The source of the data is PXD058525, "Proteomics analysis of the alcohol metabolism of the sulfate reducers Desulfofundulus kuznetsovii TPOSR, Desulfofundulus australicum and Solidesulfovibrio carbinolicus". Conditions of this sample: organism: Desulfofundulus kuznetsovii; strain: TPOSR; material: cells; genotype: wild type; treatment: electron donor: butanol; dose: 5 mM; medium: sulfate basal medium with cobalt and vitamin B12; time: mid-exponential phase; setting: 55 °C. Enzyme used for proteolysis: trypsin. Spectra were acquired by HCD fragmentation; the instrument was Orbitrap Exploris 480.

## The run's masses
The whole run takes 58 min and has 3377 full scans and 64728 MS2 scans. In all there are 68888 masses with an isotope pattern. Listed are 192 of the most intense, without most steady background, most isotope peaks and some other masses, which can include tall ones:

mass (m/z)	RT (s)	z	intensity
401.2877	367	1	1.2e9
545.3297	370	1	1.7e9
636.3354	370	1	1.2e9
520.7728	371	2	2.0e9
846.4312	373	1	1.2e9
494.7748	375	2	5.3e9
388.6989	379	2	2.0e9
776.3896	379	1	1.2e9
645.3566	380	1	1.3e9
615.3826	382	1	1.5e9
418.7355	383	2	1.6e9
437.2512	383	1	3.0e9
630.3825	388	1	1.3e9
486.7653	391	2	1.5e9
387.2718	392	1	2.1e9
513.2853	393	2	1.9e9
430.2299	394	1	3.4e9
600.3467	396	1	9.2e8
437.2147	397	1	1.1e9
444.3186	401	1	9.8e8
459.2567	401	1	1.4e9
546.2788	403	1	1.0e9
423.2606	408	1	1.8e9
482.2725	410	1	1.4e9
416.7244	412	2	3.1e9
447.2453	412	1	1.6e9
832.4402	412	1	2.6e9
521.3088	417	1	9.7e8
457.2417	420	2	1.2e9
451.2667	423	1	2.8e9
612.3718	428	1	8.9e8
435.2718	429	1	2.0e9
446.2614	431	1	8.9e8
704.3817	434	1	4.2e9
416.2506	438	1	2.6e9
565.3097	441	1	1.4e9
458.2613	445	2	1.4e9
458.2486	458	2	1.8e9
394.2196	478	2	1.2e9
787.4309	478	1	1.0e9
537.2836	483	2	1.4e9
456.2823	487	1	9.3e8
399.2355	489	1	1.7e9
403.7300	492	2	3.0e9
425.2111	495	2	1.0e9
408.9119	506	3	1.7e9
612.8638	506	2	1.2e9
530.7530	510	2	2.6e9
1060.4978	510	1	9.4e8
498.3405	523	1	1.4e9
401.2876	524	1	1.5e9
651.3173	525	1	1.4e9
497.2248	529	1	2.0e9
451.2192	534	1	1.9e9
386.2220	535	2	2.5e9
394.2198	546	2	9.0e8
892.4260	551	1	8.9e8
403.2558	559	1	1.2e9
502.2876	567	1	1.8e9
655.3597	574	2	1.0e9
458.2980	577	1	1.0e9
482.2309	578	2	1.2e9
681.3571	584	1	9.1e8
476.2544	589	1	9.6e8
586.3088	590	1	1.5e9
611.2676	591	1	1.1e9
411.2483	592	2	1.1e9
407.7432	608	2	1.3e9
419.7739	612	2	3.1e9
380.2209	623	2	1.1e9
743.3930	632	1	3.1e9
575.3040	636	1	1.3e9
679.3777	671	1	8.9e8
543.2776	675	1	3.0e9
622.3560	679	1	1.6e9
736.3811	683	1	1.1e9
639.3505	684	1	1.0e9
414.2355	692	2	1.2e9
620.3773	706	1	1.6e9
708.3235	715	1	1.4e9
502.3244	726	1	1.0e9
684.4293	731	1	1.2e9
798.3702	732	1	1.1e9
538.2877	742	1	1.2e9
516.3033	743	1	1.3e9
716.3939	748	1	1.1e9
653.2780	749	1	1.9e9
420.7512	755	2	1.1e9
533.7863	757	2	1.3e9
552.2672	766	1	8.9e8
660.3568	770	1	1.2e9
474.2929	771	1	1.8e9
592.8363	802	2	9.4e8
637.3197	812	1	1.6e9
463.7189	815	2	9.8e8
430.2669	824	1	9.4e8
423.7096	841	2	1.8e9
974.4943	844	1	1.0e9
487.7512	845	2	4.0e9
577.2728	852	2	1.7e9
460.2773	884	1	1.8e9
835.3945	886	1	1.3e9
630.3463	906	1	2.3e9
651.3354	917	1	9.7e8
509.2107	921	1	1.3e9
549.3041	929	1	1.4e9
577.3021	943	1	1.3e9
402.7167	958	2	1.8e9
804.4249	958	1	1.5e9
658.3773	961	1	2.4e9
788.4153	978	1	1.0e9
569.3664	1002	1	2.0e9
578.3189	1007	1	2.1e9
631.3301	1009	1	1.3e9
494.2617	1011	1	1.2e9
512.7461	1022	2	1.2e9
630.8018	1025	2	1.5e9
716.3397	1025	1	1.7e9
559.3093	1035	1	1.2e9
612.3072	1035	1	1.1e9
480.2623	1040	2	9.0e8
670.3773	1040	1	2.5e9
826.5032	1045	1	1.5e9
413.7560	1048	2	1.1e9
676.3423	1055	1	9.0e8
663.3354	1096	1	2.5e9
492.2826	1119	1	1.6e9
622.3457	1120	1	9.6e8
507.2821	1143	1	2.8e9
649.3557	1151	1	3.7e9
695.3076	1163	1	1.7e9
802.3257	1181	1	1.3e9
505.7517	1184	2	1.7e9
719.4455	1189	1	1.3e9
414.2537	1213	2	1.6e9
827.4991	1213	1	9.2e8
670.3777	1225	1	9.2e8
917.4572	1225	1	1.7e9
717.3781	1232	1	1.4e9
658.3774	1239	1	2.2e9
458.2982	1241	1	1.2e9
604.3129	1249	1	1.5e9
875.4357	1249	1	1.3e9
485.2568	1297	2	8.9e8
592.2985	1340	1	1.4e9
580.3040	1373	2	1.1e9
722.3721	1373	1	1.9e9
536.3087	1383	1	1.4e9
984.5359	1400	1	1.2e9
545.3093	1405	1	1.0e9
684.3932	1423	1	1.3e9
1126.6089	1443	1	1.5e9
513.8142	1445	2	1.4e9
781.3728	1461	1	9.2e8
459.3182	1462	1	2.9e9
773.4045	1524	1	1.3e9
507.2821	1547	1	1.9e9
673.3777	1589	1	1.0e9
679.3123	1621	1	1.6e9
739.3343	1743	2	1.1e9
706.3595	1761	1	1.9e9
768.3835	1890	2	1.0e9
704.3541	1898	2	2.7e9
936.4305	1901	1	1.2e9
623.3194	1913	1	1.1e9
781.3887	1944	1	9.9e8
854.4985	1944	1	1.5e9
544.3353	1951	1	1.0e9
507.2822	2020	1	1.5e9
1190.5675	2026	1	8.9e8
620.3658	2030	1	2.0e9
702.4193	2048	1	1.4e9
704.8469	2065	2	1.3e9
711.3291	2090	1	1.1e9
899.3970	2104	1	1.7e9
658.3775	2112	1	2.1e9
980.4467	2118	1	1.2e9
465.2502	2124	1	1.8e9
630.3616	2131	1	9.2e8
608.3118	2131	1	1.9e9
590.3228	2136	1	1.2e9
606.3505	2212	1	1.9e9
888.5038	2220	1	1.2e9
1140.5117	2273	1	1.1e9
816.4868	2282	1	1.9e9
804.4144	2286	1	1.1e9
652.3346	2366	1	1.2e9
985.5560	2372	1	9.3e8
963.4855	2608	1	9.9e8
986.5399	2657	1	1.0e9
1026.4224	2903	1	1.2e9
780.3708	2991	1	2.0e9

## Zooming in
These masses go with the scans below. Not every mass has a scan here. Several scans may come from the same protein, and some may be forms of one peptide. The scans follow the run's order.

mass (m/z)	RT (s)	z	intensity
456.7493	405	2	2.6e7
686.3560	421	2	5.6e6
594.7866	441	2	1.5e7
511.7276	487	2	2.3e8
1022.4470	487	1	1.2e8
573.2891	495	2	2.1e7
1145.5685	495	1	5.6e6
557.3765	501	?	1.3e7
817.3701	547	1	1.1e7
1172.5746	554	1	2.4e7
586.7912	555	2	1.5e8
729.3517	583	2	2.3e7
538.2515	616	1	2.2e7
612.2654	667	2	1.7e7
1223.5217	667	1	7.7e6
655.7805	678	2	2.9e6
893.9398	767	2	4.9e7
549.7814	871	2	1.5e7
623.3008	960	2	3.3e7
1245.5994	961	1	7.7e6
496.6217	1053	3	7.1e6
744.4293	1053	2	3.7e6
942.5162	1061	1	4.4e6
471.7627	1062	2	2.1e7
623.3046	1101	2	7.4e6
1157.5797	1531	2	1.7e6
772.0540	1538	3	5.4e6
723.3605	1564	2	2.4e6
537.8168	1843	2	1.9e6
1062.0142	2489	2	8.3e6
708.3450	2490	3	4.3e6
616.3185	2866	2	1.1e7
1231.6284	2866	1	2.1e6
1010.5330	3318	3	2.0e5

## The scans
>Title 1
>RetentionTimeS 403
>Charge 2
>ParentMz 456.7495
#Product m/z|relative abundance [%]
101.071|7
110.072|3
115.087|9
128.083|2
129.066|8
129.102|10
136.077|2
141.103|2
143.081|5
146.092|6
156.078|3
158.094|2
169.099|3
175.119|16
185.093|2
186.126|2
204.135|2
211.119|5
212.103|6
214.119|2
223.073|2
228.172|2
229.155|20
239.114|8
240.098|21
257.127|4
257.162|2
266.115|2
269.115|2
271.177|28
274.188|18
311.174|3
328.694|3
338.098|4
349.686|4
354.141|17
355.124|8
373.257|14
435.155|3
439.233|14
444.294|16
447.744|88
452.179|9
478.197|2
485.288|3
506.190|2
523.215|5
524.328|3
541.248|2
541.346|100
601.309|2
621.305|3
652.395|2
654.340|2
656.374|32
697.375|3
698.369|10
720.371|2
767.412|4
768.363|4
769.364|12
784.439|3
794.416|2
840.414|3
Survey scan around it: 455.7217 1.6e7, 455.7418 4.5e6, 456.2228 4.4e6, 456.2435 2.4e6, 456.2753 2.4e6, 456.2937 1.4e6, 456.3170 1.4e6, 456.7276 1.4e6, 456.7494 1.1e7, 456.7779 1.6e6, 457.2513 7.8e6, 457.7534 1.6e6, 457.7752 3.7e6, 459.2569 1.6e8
Best candidate: QQDPAVVR (99%)
Labelled peaks:
- 541.346: y5+
- 447.744: parent-H2O++
- 656.374: y6+
- 271.177: y5++
- 240.098: b2-NH3+
- 274.188: y2+
- 354.141: b3-H2O+
- 444.294: y4+
- 175.119: y1+
- 373.257: y3+
- 452.179: b4-NH3+
- 355.124: b3-NH3+
- 239.114: b2-H2O+
- 101.071: a1+
- 523.215: b5-NH3+
- 257.127: b2+
- 767.412: y7-NH3+
- 784.439: y7+
- 328.694: y6++
- 621.305: b6-H2O+
- 169.099: int. PA
- 257.162: y2-NH3+
- 720.371: b7-H2O+
- 141.103: int. PA-CO
- 158.094: y1-NH3+

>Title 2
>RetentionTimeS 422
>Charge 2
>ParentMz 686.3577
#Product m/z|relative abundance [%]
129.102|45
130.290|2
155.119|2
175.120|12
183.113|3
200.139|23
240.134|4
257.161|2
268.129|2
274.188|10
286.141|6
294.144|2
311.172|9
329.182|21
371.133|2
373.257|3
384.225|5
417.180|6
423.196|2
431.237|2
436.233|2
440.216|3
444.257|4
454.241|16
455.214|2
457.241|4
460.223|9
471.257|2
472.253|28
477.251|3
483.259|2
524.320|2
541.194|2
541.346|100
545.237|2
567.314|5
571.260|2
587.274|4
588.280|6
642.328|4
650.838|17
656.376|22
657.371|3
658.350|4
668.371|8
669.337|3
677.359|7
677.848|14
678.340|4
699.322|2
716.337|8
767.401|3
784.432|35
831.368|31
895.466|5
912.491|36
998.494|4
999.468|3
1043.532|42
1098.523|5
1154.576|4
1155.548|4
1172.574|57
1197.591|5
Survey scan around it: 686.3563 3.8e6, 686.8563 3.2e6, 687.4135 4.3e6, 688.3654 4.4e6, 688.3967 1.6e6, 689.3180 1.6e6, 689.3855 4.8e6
Against scan 1, this peptide measures about 459.22 Da heavier. Shared peaks include that scan's y1+, y2+, y3+, y5+, y6+ and y7+. Shifted by that mass: that scan's b2+ to 716.337 (b6+ here).
Best candidate: AKEMQQDPAVVR (99%)
Labelled peaks:
- 541.346: y5+
- 1172.574: y10+
- 1043.532: y9+
- 912.491: y8+
- 784.432: y7+
- 831.368: b7+
- 200.139: b2+
- 656.376: y6+
- 329.182: b3+
- 650.838: y11++
- 677.848: parent-NH3++
- 175.120: y1+
- 274.188: y2+
- 460.223: b4+
- 311.172: b3-H2O+
- 716.337: b6+
- 588.280: b5+
- 1197.591: b11+
- 895.466: y8-NH3+
- 1098.523: b10+
- 1155.548: y10-NH3+
- 642.328: y11-NH3++
- 373.257: y3+
- 183.113: b2-NH3+
- 767.401: y7-NH3+
- 571.260: b5-NH3+
- 257.161: y2-NH3+
- 524.320: y5-NH3+

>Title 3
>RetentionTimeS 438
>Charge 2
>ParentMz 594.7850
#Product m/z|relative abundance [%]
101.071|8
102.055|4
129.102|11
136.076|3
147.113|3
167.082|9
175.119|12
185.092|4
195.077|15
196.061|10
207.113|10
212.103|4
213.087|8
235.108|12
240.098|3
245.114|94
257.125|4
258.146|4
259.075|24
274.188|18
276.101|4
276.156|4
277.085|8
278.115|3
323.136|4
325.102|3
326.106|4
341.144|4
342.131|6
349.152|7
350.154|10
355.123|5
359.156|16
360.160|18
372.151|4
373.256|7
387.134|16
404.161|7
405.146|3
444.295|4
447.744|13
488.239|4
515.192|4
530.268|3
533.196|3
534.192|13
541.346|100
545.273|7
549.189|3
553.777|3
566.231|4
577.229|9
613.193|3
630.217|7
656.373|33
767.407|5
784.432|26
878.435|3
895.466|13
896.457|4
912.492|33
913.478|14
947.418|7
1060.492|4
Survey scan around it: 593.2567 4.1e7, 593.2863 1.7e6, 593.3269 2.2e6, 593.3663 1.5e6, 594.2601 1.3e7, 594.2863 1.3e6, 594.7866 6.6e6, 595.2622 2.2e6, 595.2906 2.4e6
Against scan 2, this peptide measures about 183.15 Da lighter. Recurring here: that scan's y1+, y2+, y3+, y5+, y6+, y7+ and y8+. Moved by the same mass: that scan's b4+ to 277.085 (b2+ here).
Best candidate: EM[Oxidation]QQDPAVVR (90%)
Labelled peaks:
- 541.346: y5+
- 912.492: y8+
- 656.373: y6+
- 784.432: y7+
- 259.075: b2-H2O+
- 274.188: y2+
- 387.134: b3-H2O+
- 895.466: y8-NH3+
- 447.744: y8-H2O++
- 175.119: y1+
- 101.071: Imm-Q
- 213.087: b2-CH4SO+
- 277.085: b2+
- 373.256: y3+
- 630.217: b5-H2O+
- 404.161: int. M[Oxidation]QQ
- 767.407: y7-NH3+
- 276.101: int. M[Oxidation]Q
- 372.151: int. QQD
- 341.144: b3-CH4SO+
- 515.192: b4-H2O+
- 257.125: int. QQ
- 444.295: y4+
- 102.055: a1+
- 530.268: y9++
- 405.146: b3+

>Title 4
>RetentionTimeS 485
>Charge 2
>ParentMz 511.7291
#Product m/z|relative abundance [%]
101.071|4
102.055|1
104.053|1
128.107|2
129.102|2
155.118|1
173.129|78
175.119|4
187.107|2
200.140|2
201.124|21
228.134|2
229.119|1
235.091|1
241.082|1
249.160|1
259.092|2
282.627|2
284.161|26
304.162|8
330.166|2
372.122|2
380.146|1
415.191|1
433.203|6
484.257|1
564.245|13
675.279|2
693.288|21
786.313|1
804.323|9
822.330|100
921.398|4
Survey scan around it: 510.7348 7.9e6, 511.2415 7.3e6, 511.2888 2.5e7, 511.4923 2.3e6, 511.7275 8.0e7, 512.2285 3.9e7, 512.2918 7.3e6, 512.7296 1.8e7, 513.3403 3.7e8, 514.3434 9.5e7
Best candidate: TVEEMEER (99%)
Labelled peaks:
- 822.330: y6+
- 173.129: a2+
- 201.124: b2+
- 693.288: y5+
- 564.245: y4+
- 804.323: y6-H2O+
- 304.162: y2+
- 433.203: y3+
- 175.119: y1+
- 921.398: y7+
- 675.279: y5-H2O+
- 330.166: b3+
- 259.092: int. EE
- 282.627: y4++
- 104.053: Imm-M
- 229.119: int. VE
- 241.082: int. EE-H2O
- 102.055: Imm-E
- 415.191: y3-H2O+

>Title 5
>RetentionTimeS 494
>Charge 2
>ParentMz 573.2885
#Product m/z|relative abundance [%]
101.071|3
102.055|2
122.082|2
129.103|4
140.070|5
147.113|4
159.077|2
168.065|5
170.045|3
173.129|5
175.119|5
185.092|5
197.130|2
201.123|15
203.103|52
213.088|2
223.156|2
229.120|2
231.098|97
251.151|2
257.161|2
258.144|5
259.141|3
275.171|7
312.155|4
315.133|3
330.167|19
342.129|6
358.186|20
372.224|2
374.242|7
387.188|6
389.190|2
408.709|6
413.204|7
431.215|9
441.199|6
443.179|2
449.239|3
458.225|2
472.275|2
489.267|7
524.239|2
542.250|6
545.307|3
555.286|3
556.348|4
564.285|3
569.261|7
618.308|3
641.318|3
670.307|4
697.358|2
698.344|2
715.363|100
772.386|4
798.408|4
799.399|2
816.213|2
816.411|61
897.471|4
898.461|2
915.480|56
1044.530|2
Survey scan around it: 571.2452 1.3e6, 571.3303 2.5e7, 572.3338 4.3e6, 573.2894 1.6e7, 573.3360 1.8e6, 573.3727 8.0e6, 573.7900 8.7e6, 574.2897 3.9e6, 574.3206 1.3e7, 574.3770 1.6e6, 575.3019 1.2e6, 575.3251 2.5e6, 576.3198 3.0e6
Best candidate: TEVTPEDVQK (99%)
Labelled peaks:
- 715.363: y6+
- 231.098: b2+
- 816.411: y7+
- 915.480: y8+
- 203.103: a2+
- 358.186: y6++
- 330.167: b3+
- 201.123: int. VT
- 431.215: b4+
- 374.242: y3+
- 413.204: b4-H2O+
- 489.267: y4+
- 569.261: int. PEDVQ
- 275.171: y2+
- 441.199: int. PEDV
- 342.129: int. PED
- 408.709: y7++
- 258.144: y2-NH3+
- 173.129: int. VT-CO
- 798.408: y7-H2O+
- 147.113: y1+
- 129.103: y1-H2O+
- 312.155: b3-H2O+
- 897.471: y8-H2O+
- 101.071: Imm-Q
- 618.308: y5+
- 564.285: parent-H2O++
- 449.239: y8-H2O++
- 213.088: b2-H2O+
- 443.179: int. TPED
- 697.358: y6-H2O+
- 257.161: y2-H2O+
- 898.461: y8-NH3+
- 1044.530: y9+
- 229.120: int. EV
- 102.055: Imm-E

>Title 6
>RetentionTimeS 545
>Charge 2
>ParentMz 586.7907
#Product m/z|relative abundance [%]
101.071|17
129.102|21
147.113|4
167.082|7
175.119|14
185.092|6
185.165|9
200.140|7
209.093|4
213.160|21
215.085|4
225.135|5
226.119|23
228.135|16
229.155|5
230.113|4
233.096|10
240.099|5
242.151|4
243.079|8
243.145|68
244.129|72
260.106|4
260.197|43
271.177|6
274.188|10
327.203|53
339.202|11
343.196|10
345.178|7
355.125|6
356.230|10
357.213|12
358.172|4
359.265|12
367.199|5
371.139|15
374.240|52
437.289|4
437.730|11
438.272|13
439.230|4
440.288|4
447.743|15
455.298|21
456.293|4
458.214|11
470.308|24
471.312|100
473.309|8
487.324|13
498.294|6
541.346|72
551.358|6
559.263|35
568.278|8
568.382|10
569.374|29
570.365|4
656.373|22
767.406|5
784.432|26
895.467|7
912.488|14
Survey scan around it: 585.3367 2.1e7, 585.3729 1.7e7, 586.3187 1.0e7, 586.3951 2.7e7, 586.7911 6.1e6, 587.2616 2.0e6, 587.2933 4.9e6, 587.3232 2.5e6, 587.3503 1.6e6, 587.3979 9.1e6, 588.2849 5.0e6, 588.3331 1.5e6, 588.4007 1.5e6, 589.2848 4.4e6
Compared with scan 3, this peptide measures about 15.99 Da lighter. Recurring here: that scan's y1+, y2+, y5+, y6+, y7+ and y8+.
Best candidate: EMQQDPAVVR (99%)
Labelled peaks:
- 541.346: y5+
- 784.432: y7+
- 656.373: y6+
- 101.071: Imm-Q
- 447.743: y8-H2O++
- 371.139: b3-H2O+
- 175.119: y1+
- 912.488: y8+
- 233.096: a2+
- 356.230: y3-NH3+
- 274.188: y2+
- 243.079: b2-H2O+
- 895.467: y8-NH3+
- 271.177: y5++
- 767.406: y7-NH3+

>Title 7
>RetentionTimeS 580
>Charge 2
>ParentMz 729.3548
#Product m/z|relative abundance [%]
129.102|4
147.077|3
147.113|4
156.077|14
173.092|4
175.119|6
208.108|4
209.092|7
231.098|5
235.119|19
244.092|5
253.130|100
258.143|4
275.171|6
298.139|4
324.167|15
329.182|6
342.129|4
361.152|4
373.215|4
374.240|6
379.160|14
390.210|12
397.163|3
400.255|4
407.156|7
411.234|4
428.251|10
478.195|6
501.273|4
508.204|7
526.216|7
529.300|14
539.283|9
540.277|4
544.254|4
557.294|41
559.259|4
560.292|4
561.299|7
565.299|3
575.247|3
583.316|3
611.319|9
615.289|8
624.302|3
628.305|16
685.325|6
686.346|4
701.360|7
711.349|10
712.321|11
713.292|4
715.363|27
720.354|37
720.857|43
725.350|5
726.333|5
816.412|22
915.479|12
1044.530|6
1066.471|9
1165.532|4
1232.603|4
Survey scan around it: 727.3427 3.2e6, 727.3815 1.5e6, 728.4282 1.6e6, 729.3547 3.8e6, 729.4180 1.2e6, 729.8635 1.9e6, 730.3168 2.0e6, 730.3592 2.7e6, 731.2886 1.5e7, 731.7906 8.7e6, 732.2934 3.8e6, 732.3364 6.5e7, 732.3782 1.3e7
Relative to scan 5, this peptide measures about 312.13 Da heavier. Shared peaks include that scan's y1+, y2+, y3+, y6+, y7+, y8+ and y9+.
Best candidate: QPSTEVTPEDVQK (90%)
Labelled peaks:
- 720.857: parent-H2O++ isotope
- 720.354: parent-H2O++
- 715.363: y6+
- 816.412: y7+
- 915.479: y8+
- 1066.471: b10-H2O+
- 526.216: b5-NH3+
- 209.092: b2-NH3+
- 275.171: y2+
- 1044.530: y9+
- 374.240: y3+
- 725.350: b7-H2O+
- 726.333: b7-NH3+
- 208.108: b2-H2O+
- 258.143: y2-NH3+
- 147.113: y1+
- 1165.532: b11-H2O+
- 129.102: y1-H2O+
- 1232.603: y11+
- 342.129: int. PED
- 624.302: b6-H2O+

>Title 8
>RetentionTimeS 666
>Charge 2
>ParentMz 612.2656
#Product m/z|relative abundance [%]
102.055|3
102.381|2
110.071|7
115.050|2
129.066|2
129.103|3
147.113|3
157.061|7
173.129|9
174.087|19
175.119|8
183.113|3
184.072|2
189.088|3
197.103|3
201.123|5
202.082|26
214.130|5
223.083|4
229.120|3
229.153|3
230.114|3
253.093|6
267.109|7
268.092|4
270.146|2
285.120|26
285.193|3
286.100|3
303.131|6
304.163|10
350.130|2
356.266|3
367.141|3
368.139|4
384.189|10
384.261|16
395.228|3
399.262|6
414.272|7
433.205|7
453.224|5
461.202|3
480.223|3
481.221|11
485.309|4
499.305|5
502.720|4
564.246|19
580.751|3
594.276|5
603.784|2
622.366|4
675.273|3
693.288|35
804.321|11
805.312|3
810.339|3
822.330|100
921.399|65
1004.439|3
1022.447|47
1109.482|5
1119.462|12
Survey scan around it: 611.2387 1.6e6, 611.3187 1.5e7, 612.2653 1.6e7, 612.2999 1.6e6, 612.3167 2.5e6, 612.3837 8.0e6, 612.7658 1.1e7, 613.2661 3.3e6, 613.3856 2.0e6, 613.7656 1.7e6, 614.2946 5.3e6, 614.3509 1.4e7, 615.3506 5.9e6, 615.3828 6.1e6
Relative to scan 4, this peptide measures about 201.07 Da heavier. The peaks in common include scan 4's y1+, y2+, y3+, y4+, y5+, y6+ and y7+.
Best candidate: NSTVEEMEER (99%)
Labelled peaks:
- 822.330: y6+
- 921.399: y7+
- 1022.447: y8+
- 693.288: y5+
- 202.082: b2+
- 285.120: b3-H2O+
- 174.087: a2+
- 564.246: y4+
- 804.321: y6-H2O+
- 384.189: b4-H2O+
- 304.163: y2+
- 173.129: int. TV-CO
- 175.119: y1+
- 433.205: y3+
- 303.131: b3+
- 201.123: int. TV
- 1109.482: y9+
- 502.720: y8-H2O++
- 675.273: y5-H2O+
- 183.113: int. TV-H2O
- 1004.439: y8-H2O+
- 102.055: Imm-E
- 461.202: y7++
- 229.120: int. VE
- 189.088: int. ST
- 184.072: b2-H2O+

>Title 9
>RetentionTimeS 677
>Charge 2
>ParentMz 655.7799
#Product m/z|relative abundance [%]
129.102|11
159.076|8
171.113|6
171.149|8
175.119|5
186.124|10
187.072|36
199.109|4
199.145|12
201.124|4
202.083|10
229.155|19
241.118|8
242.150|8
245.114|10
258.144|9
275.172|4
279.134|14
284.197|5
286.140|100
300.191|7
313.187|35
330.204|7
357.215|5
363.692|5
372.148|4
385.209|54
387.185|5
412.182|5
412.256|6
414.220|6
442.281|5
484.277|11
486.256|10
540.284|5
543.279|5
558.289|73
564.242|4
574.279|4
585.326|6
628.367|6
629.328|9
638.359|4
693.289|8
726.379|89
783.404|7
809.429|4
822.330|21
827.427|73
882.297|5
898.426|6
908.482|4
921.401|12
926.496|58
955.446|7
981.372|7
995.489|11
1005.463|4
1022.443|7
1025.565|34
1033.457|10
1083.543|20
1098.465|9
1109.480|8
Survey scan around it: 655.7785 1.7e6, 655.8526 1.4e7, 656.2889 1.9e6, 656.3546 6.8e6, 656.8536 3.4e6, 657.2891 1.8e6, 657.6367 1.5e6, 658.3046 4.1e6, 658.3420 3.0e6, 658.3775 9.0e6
Relative to scan 8, the neutral mass is about 87.03 Da heavier. The peaks in common include scan 8's y1+, y4+, y5+, y6+, y7+, y8+ and y9+.
Best candidate: SNSTVEEMEER (90%)
Labelled peaks:
- 822.330: y6+
- 921.401: y7+
- 202.083: b2+
- 1109.480: y9+
- 693.289: y5+
- 1022.443: y8+
- 175.119: y1+
- 564.242: y4+
- 372.148: b4-H2O+

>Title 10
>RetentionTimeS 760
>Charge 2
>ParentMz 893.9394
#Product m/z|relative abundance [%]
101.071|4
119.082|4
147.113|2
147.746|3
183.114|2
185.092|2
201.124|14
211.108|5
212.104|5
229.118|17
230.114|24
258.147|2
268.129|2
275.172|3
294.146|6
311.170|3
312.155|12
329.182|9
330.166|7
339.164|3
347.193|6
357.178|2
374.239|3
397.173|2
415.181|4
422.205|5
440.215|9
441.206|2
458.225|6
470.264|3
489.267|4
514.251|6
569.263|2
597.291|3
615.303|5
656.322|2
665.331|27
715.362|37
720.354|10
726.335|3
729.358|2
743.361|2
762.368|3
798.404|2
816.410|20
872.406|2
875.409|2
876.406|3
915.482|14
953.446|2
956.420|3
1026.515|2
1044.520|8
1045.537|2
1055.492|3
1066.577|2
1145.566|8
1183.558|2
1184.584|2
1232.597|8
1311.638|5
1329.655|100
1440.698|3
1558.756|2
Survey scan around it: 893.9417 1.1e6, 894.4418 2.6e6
Against scan 7, the neutral mass is about 329.17 Da heavier. Recurring here: scan 7's y1+, y2+, y3+, y6+, y7+, y8+, y9+ and y11+.
Best candidate: EVTQPSTEVTPEDVQK (99%)
Labelled peaks:
- 1329.655: y12+
- 715.362: y6+
- 665.331: y12++
- 230.114: int. TQ
- 816.410: y7+
- 229.118: b2+
- 915.482: y8+
- 201.124: a2+
- 312.155: b3-H2O+
- 720.354: y13-H2O++
- 440.215: b4-H2O+
- 329.182: int. VTQ
- 1232.597: y11+
- 1044.520: y9+
- 1145.566: y10+
- 330.166: b3+
- 458.225: b4+
- 514.251: y9-NH3++
- 1311.638: y12-H2O+
- 615.303: int. PSTEVT
- 211.108: b2-H2O+
- 212.104: int. TQ-H2O
- 415.181: int. PSTE
- 101.071: Imm-Q
- 489.267: y4+
- 311.170: int. VTQ-H2O
- 1055.492: b10-NH3+
- 275.172: y2+
- 374.239: y3+
- 1440.698: y13-NH3+
- 726.335: b7-NH3+
- 729.358: y13++
- 1026.515: y9-H2O+
- 656.322: y12-H2O++
- 258.147: y2-NH3+
- 743.361: b7+
- 147.113: y1+
- 872.406: b8+
- 185.092: int. PS
- 798.404: y7-H2O+
- 1558.756: y14+

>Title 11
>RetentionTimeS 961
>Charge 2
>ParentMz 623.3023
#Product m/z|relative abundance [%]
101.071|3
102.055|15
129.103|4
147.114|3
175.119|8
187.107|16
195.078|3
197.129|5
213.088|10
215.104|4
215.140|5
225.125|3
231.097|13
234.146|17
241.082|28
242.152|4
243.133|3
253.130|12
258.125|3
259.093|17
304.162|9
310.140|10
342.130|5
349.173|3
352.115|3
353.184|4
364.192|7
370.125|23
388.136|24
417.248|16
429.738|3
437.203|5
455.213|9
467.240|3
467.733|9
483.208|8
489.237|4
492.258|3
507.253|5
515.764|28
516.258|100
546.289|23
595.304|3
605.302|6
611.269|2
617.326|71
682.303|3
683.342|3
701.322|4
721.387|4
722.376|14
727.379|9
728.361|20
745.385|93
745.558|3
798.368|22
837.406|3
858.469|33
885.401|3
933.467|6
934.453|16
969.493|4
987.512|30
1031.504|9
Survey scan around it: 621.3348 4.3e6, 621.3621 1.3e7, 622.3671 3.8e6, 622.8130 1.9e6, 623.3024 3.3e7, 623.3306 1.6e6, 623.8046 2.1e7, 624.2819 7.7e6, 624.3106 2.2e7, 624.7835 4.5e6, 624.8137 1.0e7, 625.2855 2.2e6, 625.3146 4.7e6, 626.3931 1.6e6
Best candidate: EEEIQAEIER (99%)
Labelled peaks:
- 745.385: y6+
- 617.326: y5+
- 858.469: y7+
- 987.512: y8+
- 241.082: b2-H2O+
- 388.136: b3+
- 370.125: b3-H2O+
- 546.289: y4+
- 728.361: y6-NH3+
- 259.093: b2+
- 417.248: y3+
- 102.055: a1+
- 231.097: a2+
- 727.379: y6-H2O+
- 304.162: y2+
- 483.208: b4-H2O+
- 175.119: y1+
- 364.192: y6-H2O++
- 215.140: int. EI-CO
- 242.152: int. IQ
- 969.493: y8-H2O+
- 682.303: b6-H2O+
- 225.125: int. EI-H2O
- 101.071: Imm-Q
- 429.738: y7++
- 243.133: int. EI
- 611.269: b5-H2O+

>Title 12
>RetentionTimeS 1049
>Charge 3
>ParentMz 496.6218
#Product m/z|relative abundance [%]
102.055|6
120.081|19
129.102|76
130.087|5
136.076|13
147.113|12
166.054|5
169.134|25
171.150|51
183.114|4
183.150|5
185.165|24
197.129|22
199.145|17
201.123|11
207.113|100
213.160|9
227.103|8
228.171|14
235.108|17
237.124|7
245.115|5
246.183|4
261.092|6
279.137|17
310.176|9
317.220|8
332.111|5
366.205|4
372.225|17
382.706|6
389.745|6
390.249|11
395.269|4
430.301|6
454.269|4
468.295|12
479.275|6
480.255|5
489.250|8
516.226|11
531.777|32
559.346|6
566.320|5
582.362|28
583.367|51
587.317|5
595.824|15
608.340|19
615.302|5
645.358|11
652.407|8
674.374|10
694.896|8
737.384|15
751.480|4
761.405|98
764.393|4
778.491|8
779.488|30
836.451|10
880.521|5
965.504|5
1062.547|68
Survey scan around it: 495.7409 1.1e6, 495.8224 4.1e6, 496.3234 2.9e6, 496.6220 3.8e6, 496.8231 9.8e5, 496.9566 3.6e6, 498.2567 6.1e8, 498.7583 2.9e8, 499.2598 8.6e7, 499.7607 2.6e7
Best candidate: VVVKPEVELGQYK (99%)
Labelled peaks:
- 129.102: y1-H2O+
- 1062.547: y9+
- 171.150: a2+
- 531.777: y9++
- 608.340: y5+
- 199.145: b2+
- 737.384: y6+
- 595.824: y10++
- 136.076: Imm-Y
- 147.113: y1+
- 645.358: y11++
- 836.451: y7+
- 310.176: y2+
- 652.407: b6+
- 694.896: y12++
- 102.055: Imm-E
- 880.521: b8+
- 965.504: y8+
- 587.317: y10-NH3++
- 130.087: y1-NH3+
- 454.269: int. VKPE
- 751.480: b7+

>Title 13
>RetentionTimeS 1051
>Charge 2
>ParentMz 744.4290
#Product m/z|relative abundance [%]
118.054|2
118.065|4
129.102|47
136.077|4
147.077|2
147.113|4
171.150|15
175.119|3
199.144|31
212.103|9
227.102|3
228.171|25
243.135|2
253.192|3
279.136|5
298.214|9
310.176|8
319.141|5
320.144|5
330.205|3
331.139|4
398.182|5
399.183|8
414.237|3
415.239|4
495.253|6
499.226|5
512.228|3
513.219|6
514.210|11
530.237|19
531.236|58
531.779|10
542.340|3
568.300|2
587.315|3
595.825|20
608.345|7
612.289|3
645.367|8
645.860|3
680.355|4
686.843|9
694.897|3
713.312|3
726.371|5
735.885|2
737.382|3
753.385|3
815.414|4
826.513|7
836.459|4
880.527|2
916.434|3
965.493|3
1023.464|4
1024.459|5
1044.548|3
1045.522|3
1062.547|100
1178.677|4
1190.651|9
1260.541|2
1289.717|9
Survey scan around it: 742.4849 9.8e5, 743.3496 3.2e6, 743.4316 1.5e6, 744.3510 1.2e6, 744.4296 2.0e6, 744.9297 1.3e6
The same neutral mass as scan 12, at another charge and at about the same time. Shared peaks include that scan's y6+, y7+, y8+, y9+, y9++, y10++, y11++ and y12++.
Best candidate: VVVKPEVELGQYK (99%)
Labelled peaks:
- 1062.547: y9+
- 129.102: y1-H2O+
- 199.144: b2+
- 228.171: int. VK
- 595.825: y10++
- 171.150: a2+
- 531.779: y9++
- 1190.651: y10+
- 298.214: b3+
- 1289.717: y11+
- 645.367: y11++
- 310.176: y2+
- 608.345: y5+
- 495.253: y4+
- 147.113: y1+
- 1178.677: b11+
- 136.077: Imm-Y
- 836.459: y7+
- 1044.548: y9-H2O+
- 227.102: int. PE
- 587.315: y10-NH3++
- 1045.522: y9-NH3+
- 694.897: y12++
- 737.382: y6+
- 965.493: y8+
- 568.300: int. PEVEL
- 243.135: int. EL
- 880.527: b8+

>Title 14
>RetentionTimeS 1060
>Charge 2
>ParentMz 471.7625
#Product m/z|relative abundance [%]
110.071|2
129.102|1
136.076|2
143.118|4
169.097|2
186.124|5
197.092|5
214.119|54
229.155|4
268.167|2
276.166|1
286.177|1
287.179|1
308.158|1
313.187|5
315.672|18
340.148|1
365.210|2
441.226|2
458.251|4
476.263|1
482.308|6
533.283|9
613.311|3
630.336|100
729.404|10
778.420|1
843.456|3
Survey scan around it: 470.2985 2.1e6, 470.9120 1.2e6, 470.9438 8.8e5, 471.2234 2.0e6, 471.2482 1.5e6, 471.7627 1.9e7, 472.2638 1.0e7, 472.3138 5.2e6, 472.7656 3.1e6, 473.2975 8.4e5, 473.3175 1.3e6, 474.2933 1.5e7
Best candidate: VNVPGFRPG (99%)
Labelled peaks:
- 630.336: y6+
- 214.119: b2+
- 315.672: y6++
- 729.404: y7+
- 533.283: y5+
- 197.092: b2-NH3+
- 186.124: a2+
- 313.187: b3+
- 458.251: y4-H2O+
- 843.456: y8+
- 613.311: y6-NH3+
- 365.210: y7++
- 476.263: y4+

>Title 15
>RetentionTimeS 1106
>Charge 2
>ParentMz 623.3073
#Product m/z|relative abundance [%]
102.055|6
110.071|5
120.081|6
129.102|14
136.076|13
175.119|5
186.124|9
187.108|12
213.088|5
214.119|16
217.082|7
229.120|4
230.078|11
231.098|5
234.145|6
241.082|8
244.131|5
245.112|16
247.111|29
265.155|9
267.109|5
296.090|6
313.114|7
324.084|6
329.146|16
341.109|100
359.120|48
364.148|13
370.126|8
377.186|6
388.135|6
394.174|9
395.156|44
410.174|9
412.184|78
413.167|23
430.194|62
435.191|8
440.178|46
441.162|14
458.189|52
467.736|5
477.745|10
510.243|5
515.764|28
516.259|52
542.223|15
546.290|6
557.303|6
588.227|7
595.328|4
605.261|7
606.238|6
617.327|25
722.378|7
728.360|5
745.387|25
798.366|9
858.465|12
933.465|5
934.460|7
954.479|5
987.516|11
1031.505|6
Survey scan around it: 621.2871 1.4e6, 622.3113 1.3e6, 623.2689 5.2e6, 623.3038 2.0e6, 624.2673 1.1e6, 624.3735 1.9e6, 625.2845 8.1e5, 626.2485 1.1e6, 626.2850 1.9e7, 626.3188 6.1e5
Same precursor as scan 11, but 2 min later. Shared peaks include scan 11's b3+, y1+, y4+, y5+, y6+, y7+ and y8+.
Best candidate: EEEIQAEIER (90%)
Labelled peaks:
- 745.387: y6+
- 617.327: y5+
- 858.465: y7+
- 987.516: y8+
- 370.126: b3-H2O+
- 241.082: b2-H2O+
- 388.135: b3+
- 546.290: y4+
- 102.055: a1+
- 728.360: y6-NH3+
- 175.119: y1+
- 231.098: a2+

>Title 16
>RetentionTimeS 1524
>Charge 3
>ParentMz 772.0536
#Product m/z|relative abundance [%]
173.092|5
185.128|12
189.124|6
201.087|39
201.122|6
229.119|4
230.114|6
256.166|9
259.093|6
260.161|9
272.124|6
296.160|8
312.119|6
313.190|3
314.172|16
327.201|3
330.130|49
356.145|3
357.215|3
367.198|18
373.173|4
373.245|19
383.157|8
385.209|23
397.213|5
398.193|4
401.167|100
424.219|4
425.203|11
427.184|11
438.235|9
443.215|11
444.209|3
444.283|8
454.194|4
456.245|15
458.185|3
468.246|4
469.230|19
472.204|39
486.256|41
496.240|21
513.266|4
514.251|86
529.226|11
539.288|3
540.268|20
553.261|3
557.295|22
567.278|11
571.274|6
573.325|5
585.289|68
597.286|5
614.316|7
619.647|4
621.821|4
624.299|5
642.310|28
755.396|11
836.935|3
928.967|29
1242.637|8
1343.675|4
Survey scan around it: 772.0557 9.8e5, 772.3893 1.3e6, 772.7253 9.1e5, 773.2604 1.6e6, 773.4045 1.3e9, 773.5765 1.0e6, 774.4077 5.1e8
Best candidate: EVTQPSTEVTPEDVQKELER (50%); else none of these (50%)
Labelled peaks:
- 928.967: y16++
- 642.310: b6+
- 1242.637: y10+
- 614.316: a6+
- 201.122: a2+
- 624.299: b6-H2O+
- 621.821: y10++
- 229.119: b2+
- 1343.675: y11+

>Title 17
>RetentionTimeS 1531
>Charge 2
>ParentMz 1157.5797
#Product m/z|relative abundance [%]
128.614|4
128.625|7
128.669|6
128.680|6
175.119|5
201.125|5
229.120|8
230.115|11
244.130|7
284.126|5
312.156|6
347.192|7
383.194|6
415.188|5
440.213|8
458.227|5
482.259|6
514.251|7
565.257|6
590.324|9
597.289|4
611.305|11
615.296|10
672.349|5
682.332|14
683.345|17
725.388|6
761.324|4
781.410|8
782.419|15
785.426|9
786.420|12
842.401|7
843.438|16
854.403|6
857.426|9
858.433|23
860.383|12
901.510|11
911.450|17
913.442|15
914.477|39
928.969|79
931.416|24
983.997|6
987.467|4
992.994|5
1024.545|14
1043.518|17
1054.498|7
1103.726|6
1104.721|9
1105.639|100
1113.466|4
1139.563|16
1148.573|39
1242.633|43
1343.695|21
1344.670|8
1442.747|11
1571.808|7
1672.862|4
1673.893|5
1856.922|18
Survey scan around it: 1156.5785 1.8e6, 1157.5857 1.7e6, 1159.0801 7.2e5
Relative to scan 10, the neutral mass is about 527.28 Da heavier. Shared peaks include scan 10's b2+ and b4+. Moved by the same mass: that scan's y3+ to 901.510 (y7+ here), y6+ to 1242.633 (y10+ here), y7+ to 1343.695 (y11+ here), y8+ to 1442.747 (y12+ here), y9+ to 1571.808 (y13+ here).
Best candidate: EVTQPSTEVTPEDVQKELER (99%)
Labelled peaks:
- 928.969: y16++
- 1242.633: y10+
- 1148.573: parent-H2O++
- 1343.695: y11+
- 1856.922: y16+
- 1043.518: y18++
- 1442.747: y12+
- 901.510: y7+
- 615.296: int. PSTEVT
- 785.426: y6-NH3+
- 229.120: b2+
- 440.213: b4-H2O+
- 514.251: int. PSTEV
- 1054.498: b10-H2O+
- 1571.808: y13+
- 854.403: b8-H2O+
- 312.156: b3-H2O+
- 983.997: y17-H2O++
- 175.119: y1+
- 992.994: y17++
- 458.227: b4+
- 672.349: y11++
- 201.125: a2+
- 1672.862: y14+

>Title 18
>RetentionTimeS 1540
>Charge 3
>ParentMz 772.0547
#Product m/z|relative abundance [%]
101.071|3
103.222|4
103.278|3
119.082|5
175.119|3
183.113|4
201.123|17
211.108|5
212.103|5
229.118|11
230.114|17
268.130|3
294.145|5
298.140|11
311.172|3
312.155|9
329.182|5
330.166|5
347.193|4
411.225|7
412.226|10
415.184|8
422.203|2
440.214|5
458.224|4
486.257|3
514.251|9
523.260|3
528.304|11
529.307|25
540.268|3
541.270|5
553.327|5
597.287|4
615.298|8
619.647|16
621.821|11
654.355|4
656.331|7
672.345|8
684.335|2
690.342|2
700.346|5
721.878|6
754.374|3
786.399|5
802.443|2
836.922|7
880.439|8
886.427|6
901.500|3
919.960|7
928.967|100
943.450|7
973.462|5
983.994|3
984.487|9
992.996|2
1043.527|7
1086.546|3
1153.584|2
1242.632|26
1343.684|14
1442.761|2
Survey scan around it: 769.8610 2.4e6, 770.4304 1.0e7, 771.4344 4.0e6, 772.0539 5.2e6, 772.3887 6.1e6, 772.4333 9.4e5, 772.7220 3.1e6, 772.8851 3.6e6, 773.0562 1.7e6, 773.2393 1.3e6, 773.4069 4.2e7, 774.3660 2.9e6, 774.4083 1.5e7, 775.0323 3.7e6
Same neutral mass as scan 17, in a different charge state and at about the same time. Shared peaks include that scan's y1+, y10+, y11+, y11++, y12+, y16++, y17++ and y18++.
Best candidate: EVTQPSTEVTPEDVQKELER (99%)
Labelled peaks:
- 928.967: y16++
- 1242.632: y10+
- 230.114: int. TQ
- 201.123: a2+
- 1343.684: y11+
- 229.118: b2+
- 621.821: y10++
- 984.487: y17-NH3++
- 514.251: int. PSTEV
- 312.155: b3-H2O+
- 880.439: y15++
- 415.184: int. PSTE
- 672.345: y11++
- 615.298: int. PSTEVT
- 1043.527: y18++
- 836.922: y14++
- 919.960: y16-H2O++
- 721.878: y12++
- 211.108: b2-H2O+
- 329.182: y5-NH3++
- 212.103: int. TQ-H2O
- 440.214: b4-H2O+
- 786.399: y13++
- 330.166: b3+
- 458.224: b4+
- 101.071: Imm-Q
- 983.994: y17-H2O++
- 175.119: y1+
- 1442.761: y12+
- 992.996: y17++
- 802.443: y6+

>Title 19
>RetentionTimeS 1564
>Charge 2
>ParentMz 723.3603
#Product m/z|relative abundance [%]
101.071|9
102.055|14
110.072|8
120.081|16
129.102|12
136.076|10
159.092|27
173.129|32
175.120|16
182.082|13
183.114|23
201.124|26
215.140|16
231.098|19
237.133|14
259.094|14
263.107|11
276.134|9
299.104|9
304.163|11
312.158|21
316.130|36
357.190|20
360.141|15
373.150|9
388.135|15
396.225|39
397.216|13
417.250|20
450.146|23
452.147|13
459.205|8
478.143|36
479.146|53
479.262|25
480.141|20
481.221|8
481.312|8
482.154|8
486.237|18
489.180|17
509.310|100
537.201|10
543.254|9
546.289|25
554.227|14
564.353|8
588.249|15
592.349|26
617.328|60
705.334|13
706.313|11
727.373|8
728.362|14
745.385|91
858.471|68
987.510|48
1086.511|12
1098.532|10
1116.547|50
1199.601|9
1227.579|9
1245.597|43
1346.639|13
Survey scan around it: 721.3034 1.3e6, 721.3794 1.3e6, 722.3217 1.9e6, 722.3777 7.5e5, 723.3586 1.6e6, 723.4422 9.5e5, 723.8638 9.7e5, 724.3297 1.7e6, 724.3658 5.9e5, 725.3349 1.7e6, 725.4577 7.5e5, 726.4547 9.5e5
Against scan 15, this peptide measures about 200.11 Da heavier. Shared peaks include that scan's y1+, y4+, y5+, y6+, y7+ and y8+. Moved by the same mass: that scan's b3+ to 588.249 (b5+ here).
Best candidate: VTEEEIQAEIER (99%)
Labelled peaks:
- 745.385: y6+
- 858.471: y7+
- 617.328: y5+
- 1116.547: y9+
- 987.510: y8+
- 1245.597: y10+
- 173.129: a2+
- 201.124: b2+
- 546.289: y4+
- 183.114: b2-H2O+
- 312.158: b3-H2O+
- 417.250: y3+
- 231.098: int. TE
- 489.180: int. TEEE
- 175.120: y1+
- 388.135: int. EEE
- 360.141: int. TEE
- 588.249: b5+
- 259.094: int. EE
- 728.362: y6-NH3+
- 102.055: Imm-E
- 1346.639: y11+
- 304.163: y2+
- 1098.532: y9-H2O+
- 101.071: Imm-Q
- 1227.579: y10-H2O+
- 459.205: b4+
- 727.373: y6-H2O+

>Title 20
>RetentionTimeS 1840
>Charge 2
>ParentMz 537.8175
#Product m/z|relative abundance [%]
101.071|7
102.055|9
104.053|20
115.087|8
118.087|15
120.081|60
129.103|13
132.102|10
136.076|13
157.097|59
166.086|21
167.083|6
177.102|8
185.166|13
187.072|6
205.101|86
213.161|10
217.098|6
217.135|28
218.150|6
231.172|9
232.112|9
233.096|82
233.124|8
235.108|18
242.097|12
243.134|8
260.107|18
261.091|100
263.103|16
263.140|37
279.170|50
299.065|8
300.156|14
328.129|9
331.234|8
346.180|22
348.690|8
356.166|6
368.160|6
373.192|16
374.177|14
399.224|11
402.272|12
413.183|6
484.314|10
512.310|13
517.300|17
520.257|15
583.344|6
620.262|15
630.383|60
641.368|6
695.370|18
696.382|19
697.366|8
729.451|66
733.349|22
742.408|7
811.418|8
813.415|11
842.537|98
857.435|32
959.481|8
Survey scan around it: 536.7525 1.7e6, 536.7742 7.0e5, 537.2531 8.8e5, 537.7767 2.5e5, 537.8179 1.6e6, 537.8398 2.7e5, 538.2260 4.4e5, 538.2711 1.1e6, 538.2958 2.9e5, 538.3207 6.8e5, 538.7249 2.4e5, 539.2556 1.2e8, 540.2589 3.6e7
Best candidate: TMLVLDAIAK (99%)
Labelled peaks:
- 842.537: y8+
- 205.101: a2+
- 233.096: b2+
- 729.451: y7+
- 630.383: y6+
- 346.180: b3+
- 104.053: Imm-M
- 517.300: y5+
- 300.156: int. LDA
- 129.103: y1-H2O+
- 402.272: y4+
- 399.224: int. VLDA
- 331.234: y3+
- 218.150: y2+

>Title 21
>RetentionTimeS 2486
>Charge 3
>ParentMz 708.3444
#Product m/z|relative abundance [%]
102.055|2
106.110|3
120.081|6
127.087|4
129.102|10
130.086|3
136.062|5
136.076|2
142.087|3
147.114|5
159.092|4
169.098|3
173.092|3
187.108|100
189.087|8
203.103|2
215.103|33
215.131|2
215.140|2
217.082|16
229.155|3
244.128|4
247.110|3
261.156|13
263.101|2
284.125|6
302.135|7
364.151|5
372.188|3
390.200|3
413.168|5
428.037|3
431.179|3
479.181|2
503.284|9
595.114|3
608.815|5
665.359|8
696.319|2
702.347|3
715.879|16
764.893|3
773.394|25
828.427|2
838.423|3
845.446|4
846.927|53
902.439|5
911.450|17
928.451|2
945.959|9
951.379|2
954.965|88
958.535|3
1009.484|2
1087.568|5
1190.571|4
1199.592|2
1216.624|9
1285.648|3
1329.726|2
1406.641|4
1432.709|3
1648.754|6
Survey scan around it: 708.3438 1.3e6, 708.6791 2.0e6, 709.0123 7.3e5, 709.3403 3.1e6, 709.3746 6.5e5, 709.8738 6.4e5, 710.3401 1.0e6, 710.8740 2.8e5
Best candidate: DVSEFDTLEELRADLENK (99%)
Labelled peaks:
- 187.108: a2+
- 954.965: y16++
- 846.927: y14++
- 215.103: b2+
- 773.394: y13++
- 911.450: y15++
- 715.879: y12++
- 217.082: int. SE
- 261.156: y2+
- 129.102: y1-H2O+
- 945.959: y16-H2O++
- 1216.624: y10+
- 503.284: y4+
- 665.359: y11++
- 189.087: int. SE-CO
- 302.135: b3+
- 120.081: Imm-F
- 284.125: b3-H2O+
- 902.439: y15-H2O++
- 413.168: b4-H2O+
- 1087.568: y9+
- 147.114: y1+
- 608.815: y10++
- 364.151: int. SEF
- 244.128: y2-NH3+
- 845.446: y7+
- 372.188: y3-H2O+
- 702.347: parent-H2O+++
- 958.535: y8+
- 431.179: b4+
- 130.086: y1-NH3+
- 390.200: y3+
- 828.427: y7-NH3+
- 263.101: int. FD
- 102.055: Imm-E
- 1199.592: y10-NH3+
- 479.181: int. SEFD
- 215.140: int. TL

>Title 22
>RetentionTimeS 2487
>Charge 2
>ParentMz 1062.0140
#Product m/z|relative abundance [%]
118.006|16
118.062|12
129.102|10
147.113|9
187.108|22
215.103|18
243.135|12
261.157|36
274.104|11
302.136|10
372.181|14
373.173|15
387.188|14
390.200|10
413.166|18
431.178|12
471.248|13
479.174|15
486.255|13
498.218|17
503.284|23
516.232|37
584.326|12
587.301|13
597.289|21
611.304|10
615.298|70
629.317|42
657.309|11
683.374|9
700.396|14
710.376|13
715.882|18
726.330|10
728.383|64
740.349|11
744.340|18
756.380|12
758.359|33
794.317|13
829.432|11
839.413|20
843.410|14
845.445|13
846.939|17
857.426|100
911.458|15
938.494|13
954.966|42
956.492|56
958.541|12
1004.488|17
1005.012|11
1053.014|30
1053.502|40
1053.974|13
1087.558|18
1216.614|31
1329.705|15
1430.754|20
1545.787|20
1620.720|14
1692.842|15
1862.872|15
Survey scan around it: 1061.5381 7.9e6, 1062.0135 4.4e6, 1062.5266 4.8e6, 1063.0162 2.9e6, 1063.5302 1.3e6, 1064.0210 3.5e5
Same neutral mass as scan 21, in a different charge state and at about the same time. Recurring here: that scan's y7+, y8+, y9+, y10+, y12++, y14++, y15++ and y16++.
Best candidate: DVSEFDTLEELRADLENK (99%)
Labelled peaks:
- 954.966: y16++
- 1053.502: parent-NH3++
- 261.157: y2+
- 1216.614: y10+
- 1053.014: parent-H2O++
- 503.284: y4+
- 187.108: a2+
- 1545.787: y13+
- 1430.754: y12+
- 715.882: y12++
- 744.340: b13-H2O++
- 1087.558: y9+
- 215.103: b2+
- 413.166: b4-H2O+
- 1004.488: y17++
- 846.939: y14++
- 1862.872: b16+
- 1329.705: y11+
- 1692.842: y14+
- 911.458: y15++
- 373.173: y3-NH3+
- 1620.720: b14+
- 372.181: y3-H2O+
- 845.445: y7+
- 794.317: b7+
- 486.255: y4-NH3+
- 431.178: b4+
- 958.541: y8+
- 243.135: int. LE
- 129.102: y1-H2O+
- 302.136: b3+
- 390.200: y3+
- 147.113: y1+

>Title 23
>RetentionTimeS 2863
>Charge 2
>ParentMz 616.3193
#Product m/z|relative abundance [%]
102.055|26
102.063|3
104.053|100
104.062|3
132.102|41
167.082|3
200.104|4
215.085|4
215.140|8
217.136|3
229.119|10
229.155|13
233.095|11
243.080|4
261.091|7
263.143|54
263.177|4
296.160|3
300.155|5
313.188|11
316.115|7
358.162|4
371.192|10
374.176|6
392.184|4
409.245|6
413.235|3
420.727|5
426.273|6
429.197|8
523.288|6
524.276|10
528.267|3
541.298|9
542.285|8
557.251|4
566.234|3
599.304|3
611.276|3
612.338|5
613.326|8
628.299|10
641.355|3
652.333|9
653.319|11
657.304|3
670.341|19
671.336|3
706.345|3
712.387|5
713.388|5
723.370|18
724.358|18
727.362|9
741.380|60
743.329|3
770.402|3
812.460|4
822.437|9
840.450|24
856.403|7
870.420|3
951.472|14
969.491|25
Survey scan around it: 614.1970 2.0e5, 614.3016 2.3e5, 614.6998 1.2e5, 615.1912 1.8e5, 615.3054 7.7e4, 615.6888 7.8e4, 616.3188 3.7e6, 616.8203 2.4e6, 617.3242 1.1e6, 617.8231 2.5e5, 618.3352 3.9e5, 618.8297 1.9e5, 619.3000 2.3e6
Best candidate: QALLDEAVEML (99%)
Labelled peaks:
- 104.053: Imm-M
- 741.380: b7+
- 263.143: y2+
- 132.102: y1+
- 102.055: Imm-E
- 969.491: b9+
- 840.450: b8+
- 670.341: b6+
- 724.358: b7-NH3+
- 723.370: b7-H2O+
- 951.472: b9-H2O+
- 313.188: b3+
- 653.319: b6-NH3+
- 233.095: int. EM-CO
- 524.276: b5-NH3+
- 229.119: int. LD
- 822.437: b8-H2O+
- 652.333: b6-H2O+
- 541.298: b5+
- 429.197: int. LDEA
- 261.091: int. EM
- 316.115: int. DEA
- 374.176: y3-H2O+
- 409.245: b4-NH3+
- 426.273: b4+
- 523.288: b5-H2O+
- 713.388: a7+
- 300.155: int. EAV
- 392.184: y3+
- 200.104: b2+
- 243.080: int. EM-H2O
- 358.162: int. LDE
- 296.160: b3-NH3+

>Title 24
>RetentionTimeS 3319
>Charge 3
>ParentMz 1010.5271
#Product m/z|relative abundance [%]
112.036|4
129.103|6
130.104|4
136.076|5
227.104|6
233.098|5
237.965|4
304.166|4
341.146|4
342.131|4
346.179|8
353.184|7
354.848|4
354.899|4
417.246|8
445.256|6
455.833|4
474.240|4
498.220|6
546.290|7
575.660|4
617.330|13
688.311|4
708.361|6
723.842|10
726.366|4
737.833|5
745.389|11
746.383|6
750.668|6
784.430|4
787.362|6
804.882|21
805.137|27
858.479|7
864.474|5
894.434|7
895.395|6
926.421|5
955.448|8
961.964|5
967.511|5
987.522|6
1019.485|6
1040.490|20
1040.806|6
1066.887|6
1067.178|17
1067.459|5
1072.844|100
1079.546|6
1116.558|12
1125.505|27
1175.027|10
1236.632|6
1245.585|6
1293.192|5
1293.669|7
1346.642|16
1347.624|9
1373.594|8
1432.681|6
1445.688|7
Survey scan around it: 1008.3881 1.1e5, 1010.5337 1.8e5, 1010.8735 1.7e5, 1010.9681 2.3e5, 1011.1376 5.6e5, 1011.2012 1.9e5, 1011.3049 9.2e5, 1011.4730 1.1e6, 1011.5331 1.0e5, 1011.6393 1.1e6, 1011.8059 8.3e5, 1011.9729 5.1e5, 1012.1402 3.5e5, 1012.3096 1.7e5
Against scan 19, this peptide measures about 1583.85 Da heavier. Recurring here: scan 19's y4+, y5+, y6+, y7+, y8+, y9+, y10+ and y11+.
Best candidate: TMLVLDAIAKAENITVTEEEIQAEIER (99%)
Labelled peaks:
- 1346.642: y11+
- 617.330: y5+
- 1116.558: y9+
- 745.389: y6+
- 346.179: b3+
- 417.246: y3+
- 546.290: y4+
- 858.479: y7+
- 1445.688: y12+
- 987.522: y8+
- 1236.632: y22++
- 445.256: b4+
- 1245.585: y10+
- 1293.192: y23++
- 233.098: b2+
- 784.430: b15-NH3++
- 304.166: y2+

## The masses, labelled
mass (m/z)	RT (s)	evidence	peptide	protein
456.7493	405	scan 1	QQDPAVVR	tig
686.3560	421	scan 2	AKEMQQDPAVVR	tig
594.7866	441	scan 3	EM[Oxidation]QQDPAVVR	tig
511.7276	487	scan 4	TVEEMEER	tig
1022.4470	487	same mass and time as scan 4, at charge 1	TVEEMEER	tig
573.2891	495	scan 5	TEVTPEDVQK	tig
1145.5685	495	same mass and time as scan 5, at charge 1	TEVTPEDVQK	tig
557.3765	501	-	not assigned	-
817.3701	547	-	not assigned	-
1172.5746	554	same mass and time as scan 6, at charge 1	EMQQDPAVVR	tig
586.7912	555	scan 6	EMQQDPAVVR	tig
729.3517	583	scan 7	QPSTEVTPEDVQK	tig
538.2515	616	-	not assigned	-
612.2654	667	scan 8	NSTVEEMEER	tig
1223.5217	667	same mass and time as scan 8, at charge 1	NSTVEEMEER	tig
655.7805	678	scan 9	SNSTVEEMEER	tig
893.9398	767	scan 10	EVTQPSTEVTPEDVQK	tig
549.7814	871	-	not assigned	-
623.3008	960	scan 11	EEEIQAEIER	tig
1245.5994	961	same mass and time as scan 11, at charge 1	EEEIQAEIER	tig
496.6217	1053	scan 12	VVVKPEVELGQYK	tig
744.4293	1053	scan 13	VVVKPEVELGQYK	tig
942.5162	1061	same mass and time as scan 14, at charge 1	VNVPGFRPG	tig
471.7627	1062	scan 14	VNVPGFRPG	tig
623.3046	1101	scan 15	EEEIQAEIER	tig
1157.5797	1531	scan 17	EVTQPSTEVTPEDVQKELER	tig
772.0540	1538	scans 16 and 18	EVTQPSTEVTPEDVQKELER	tig
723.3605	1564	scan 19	VTEEEIQAEIER	tig
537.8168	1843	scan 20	TMLVLDAIAK	tig
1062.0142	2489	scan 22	DVSEFDTLEELRADLENK	tig
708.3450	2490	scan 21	DVSEFDTLEELRADLENK	tig
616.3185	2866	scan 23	QALLDEAVEML	tig
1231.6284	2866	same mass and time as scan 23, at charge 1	QALLDEAVEML	tig
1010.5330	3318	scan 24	TMLVLDAIAKAENITVTEEEIQAEIER	tig

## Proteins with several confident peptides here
- Scans 1, 2, 3, 4, 5, 6, 7, 8, 9, 10, 11, 12, 13, 14, 15, 17, 18, 19, 20, 21, 22, 23 and 24: 18 peptides of Trigger factor (tig, A0A1M6IYP4, Desulfofundulus thermosubterraneus). These scans cover residues 39-47, 61-71, 110-122, 125-144, 257-274, 337-347, 358-384 and 386-397 of its 438 residues. Scan 16 may belong here too.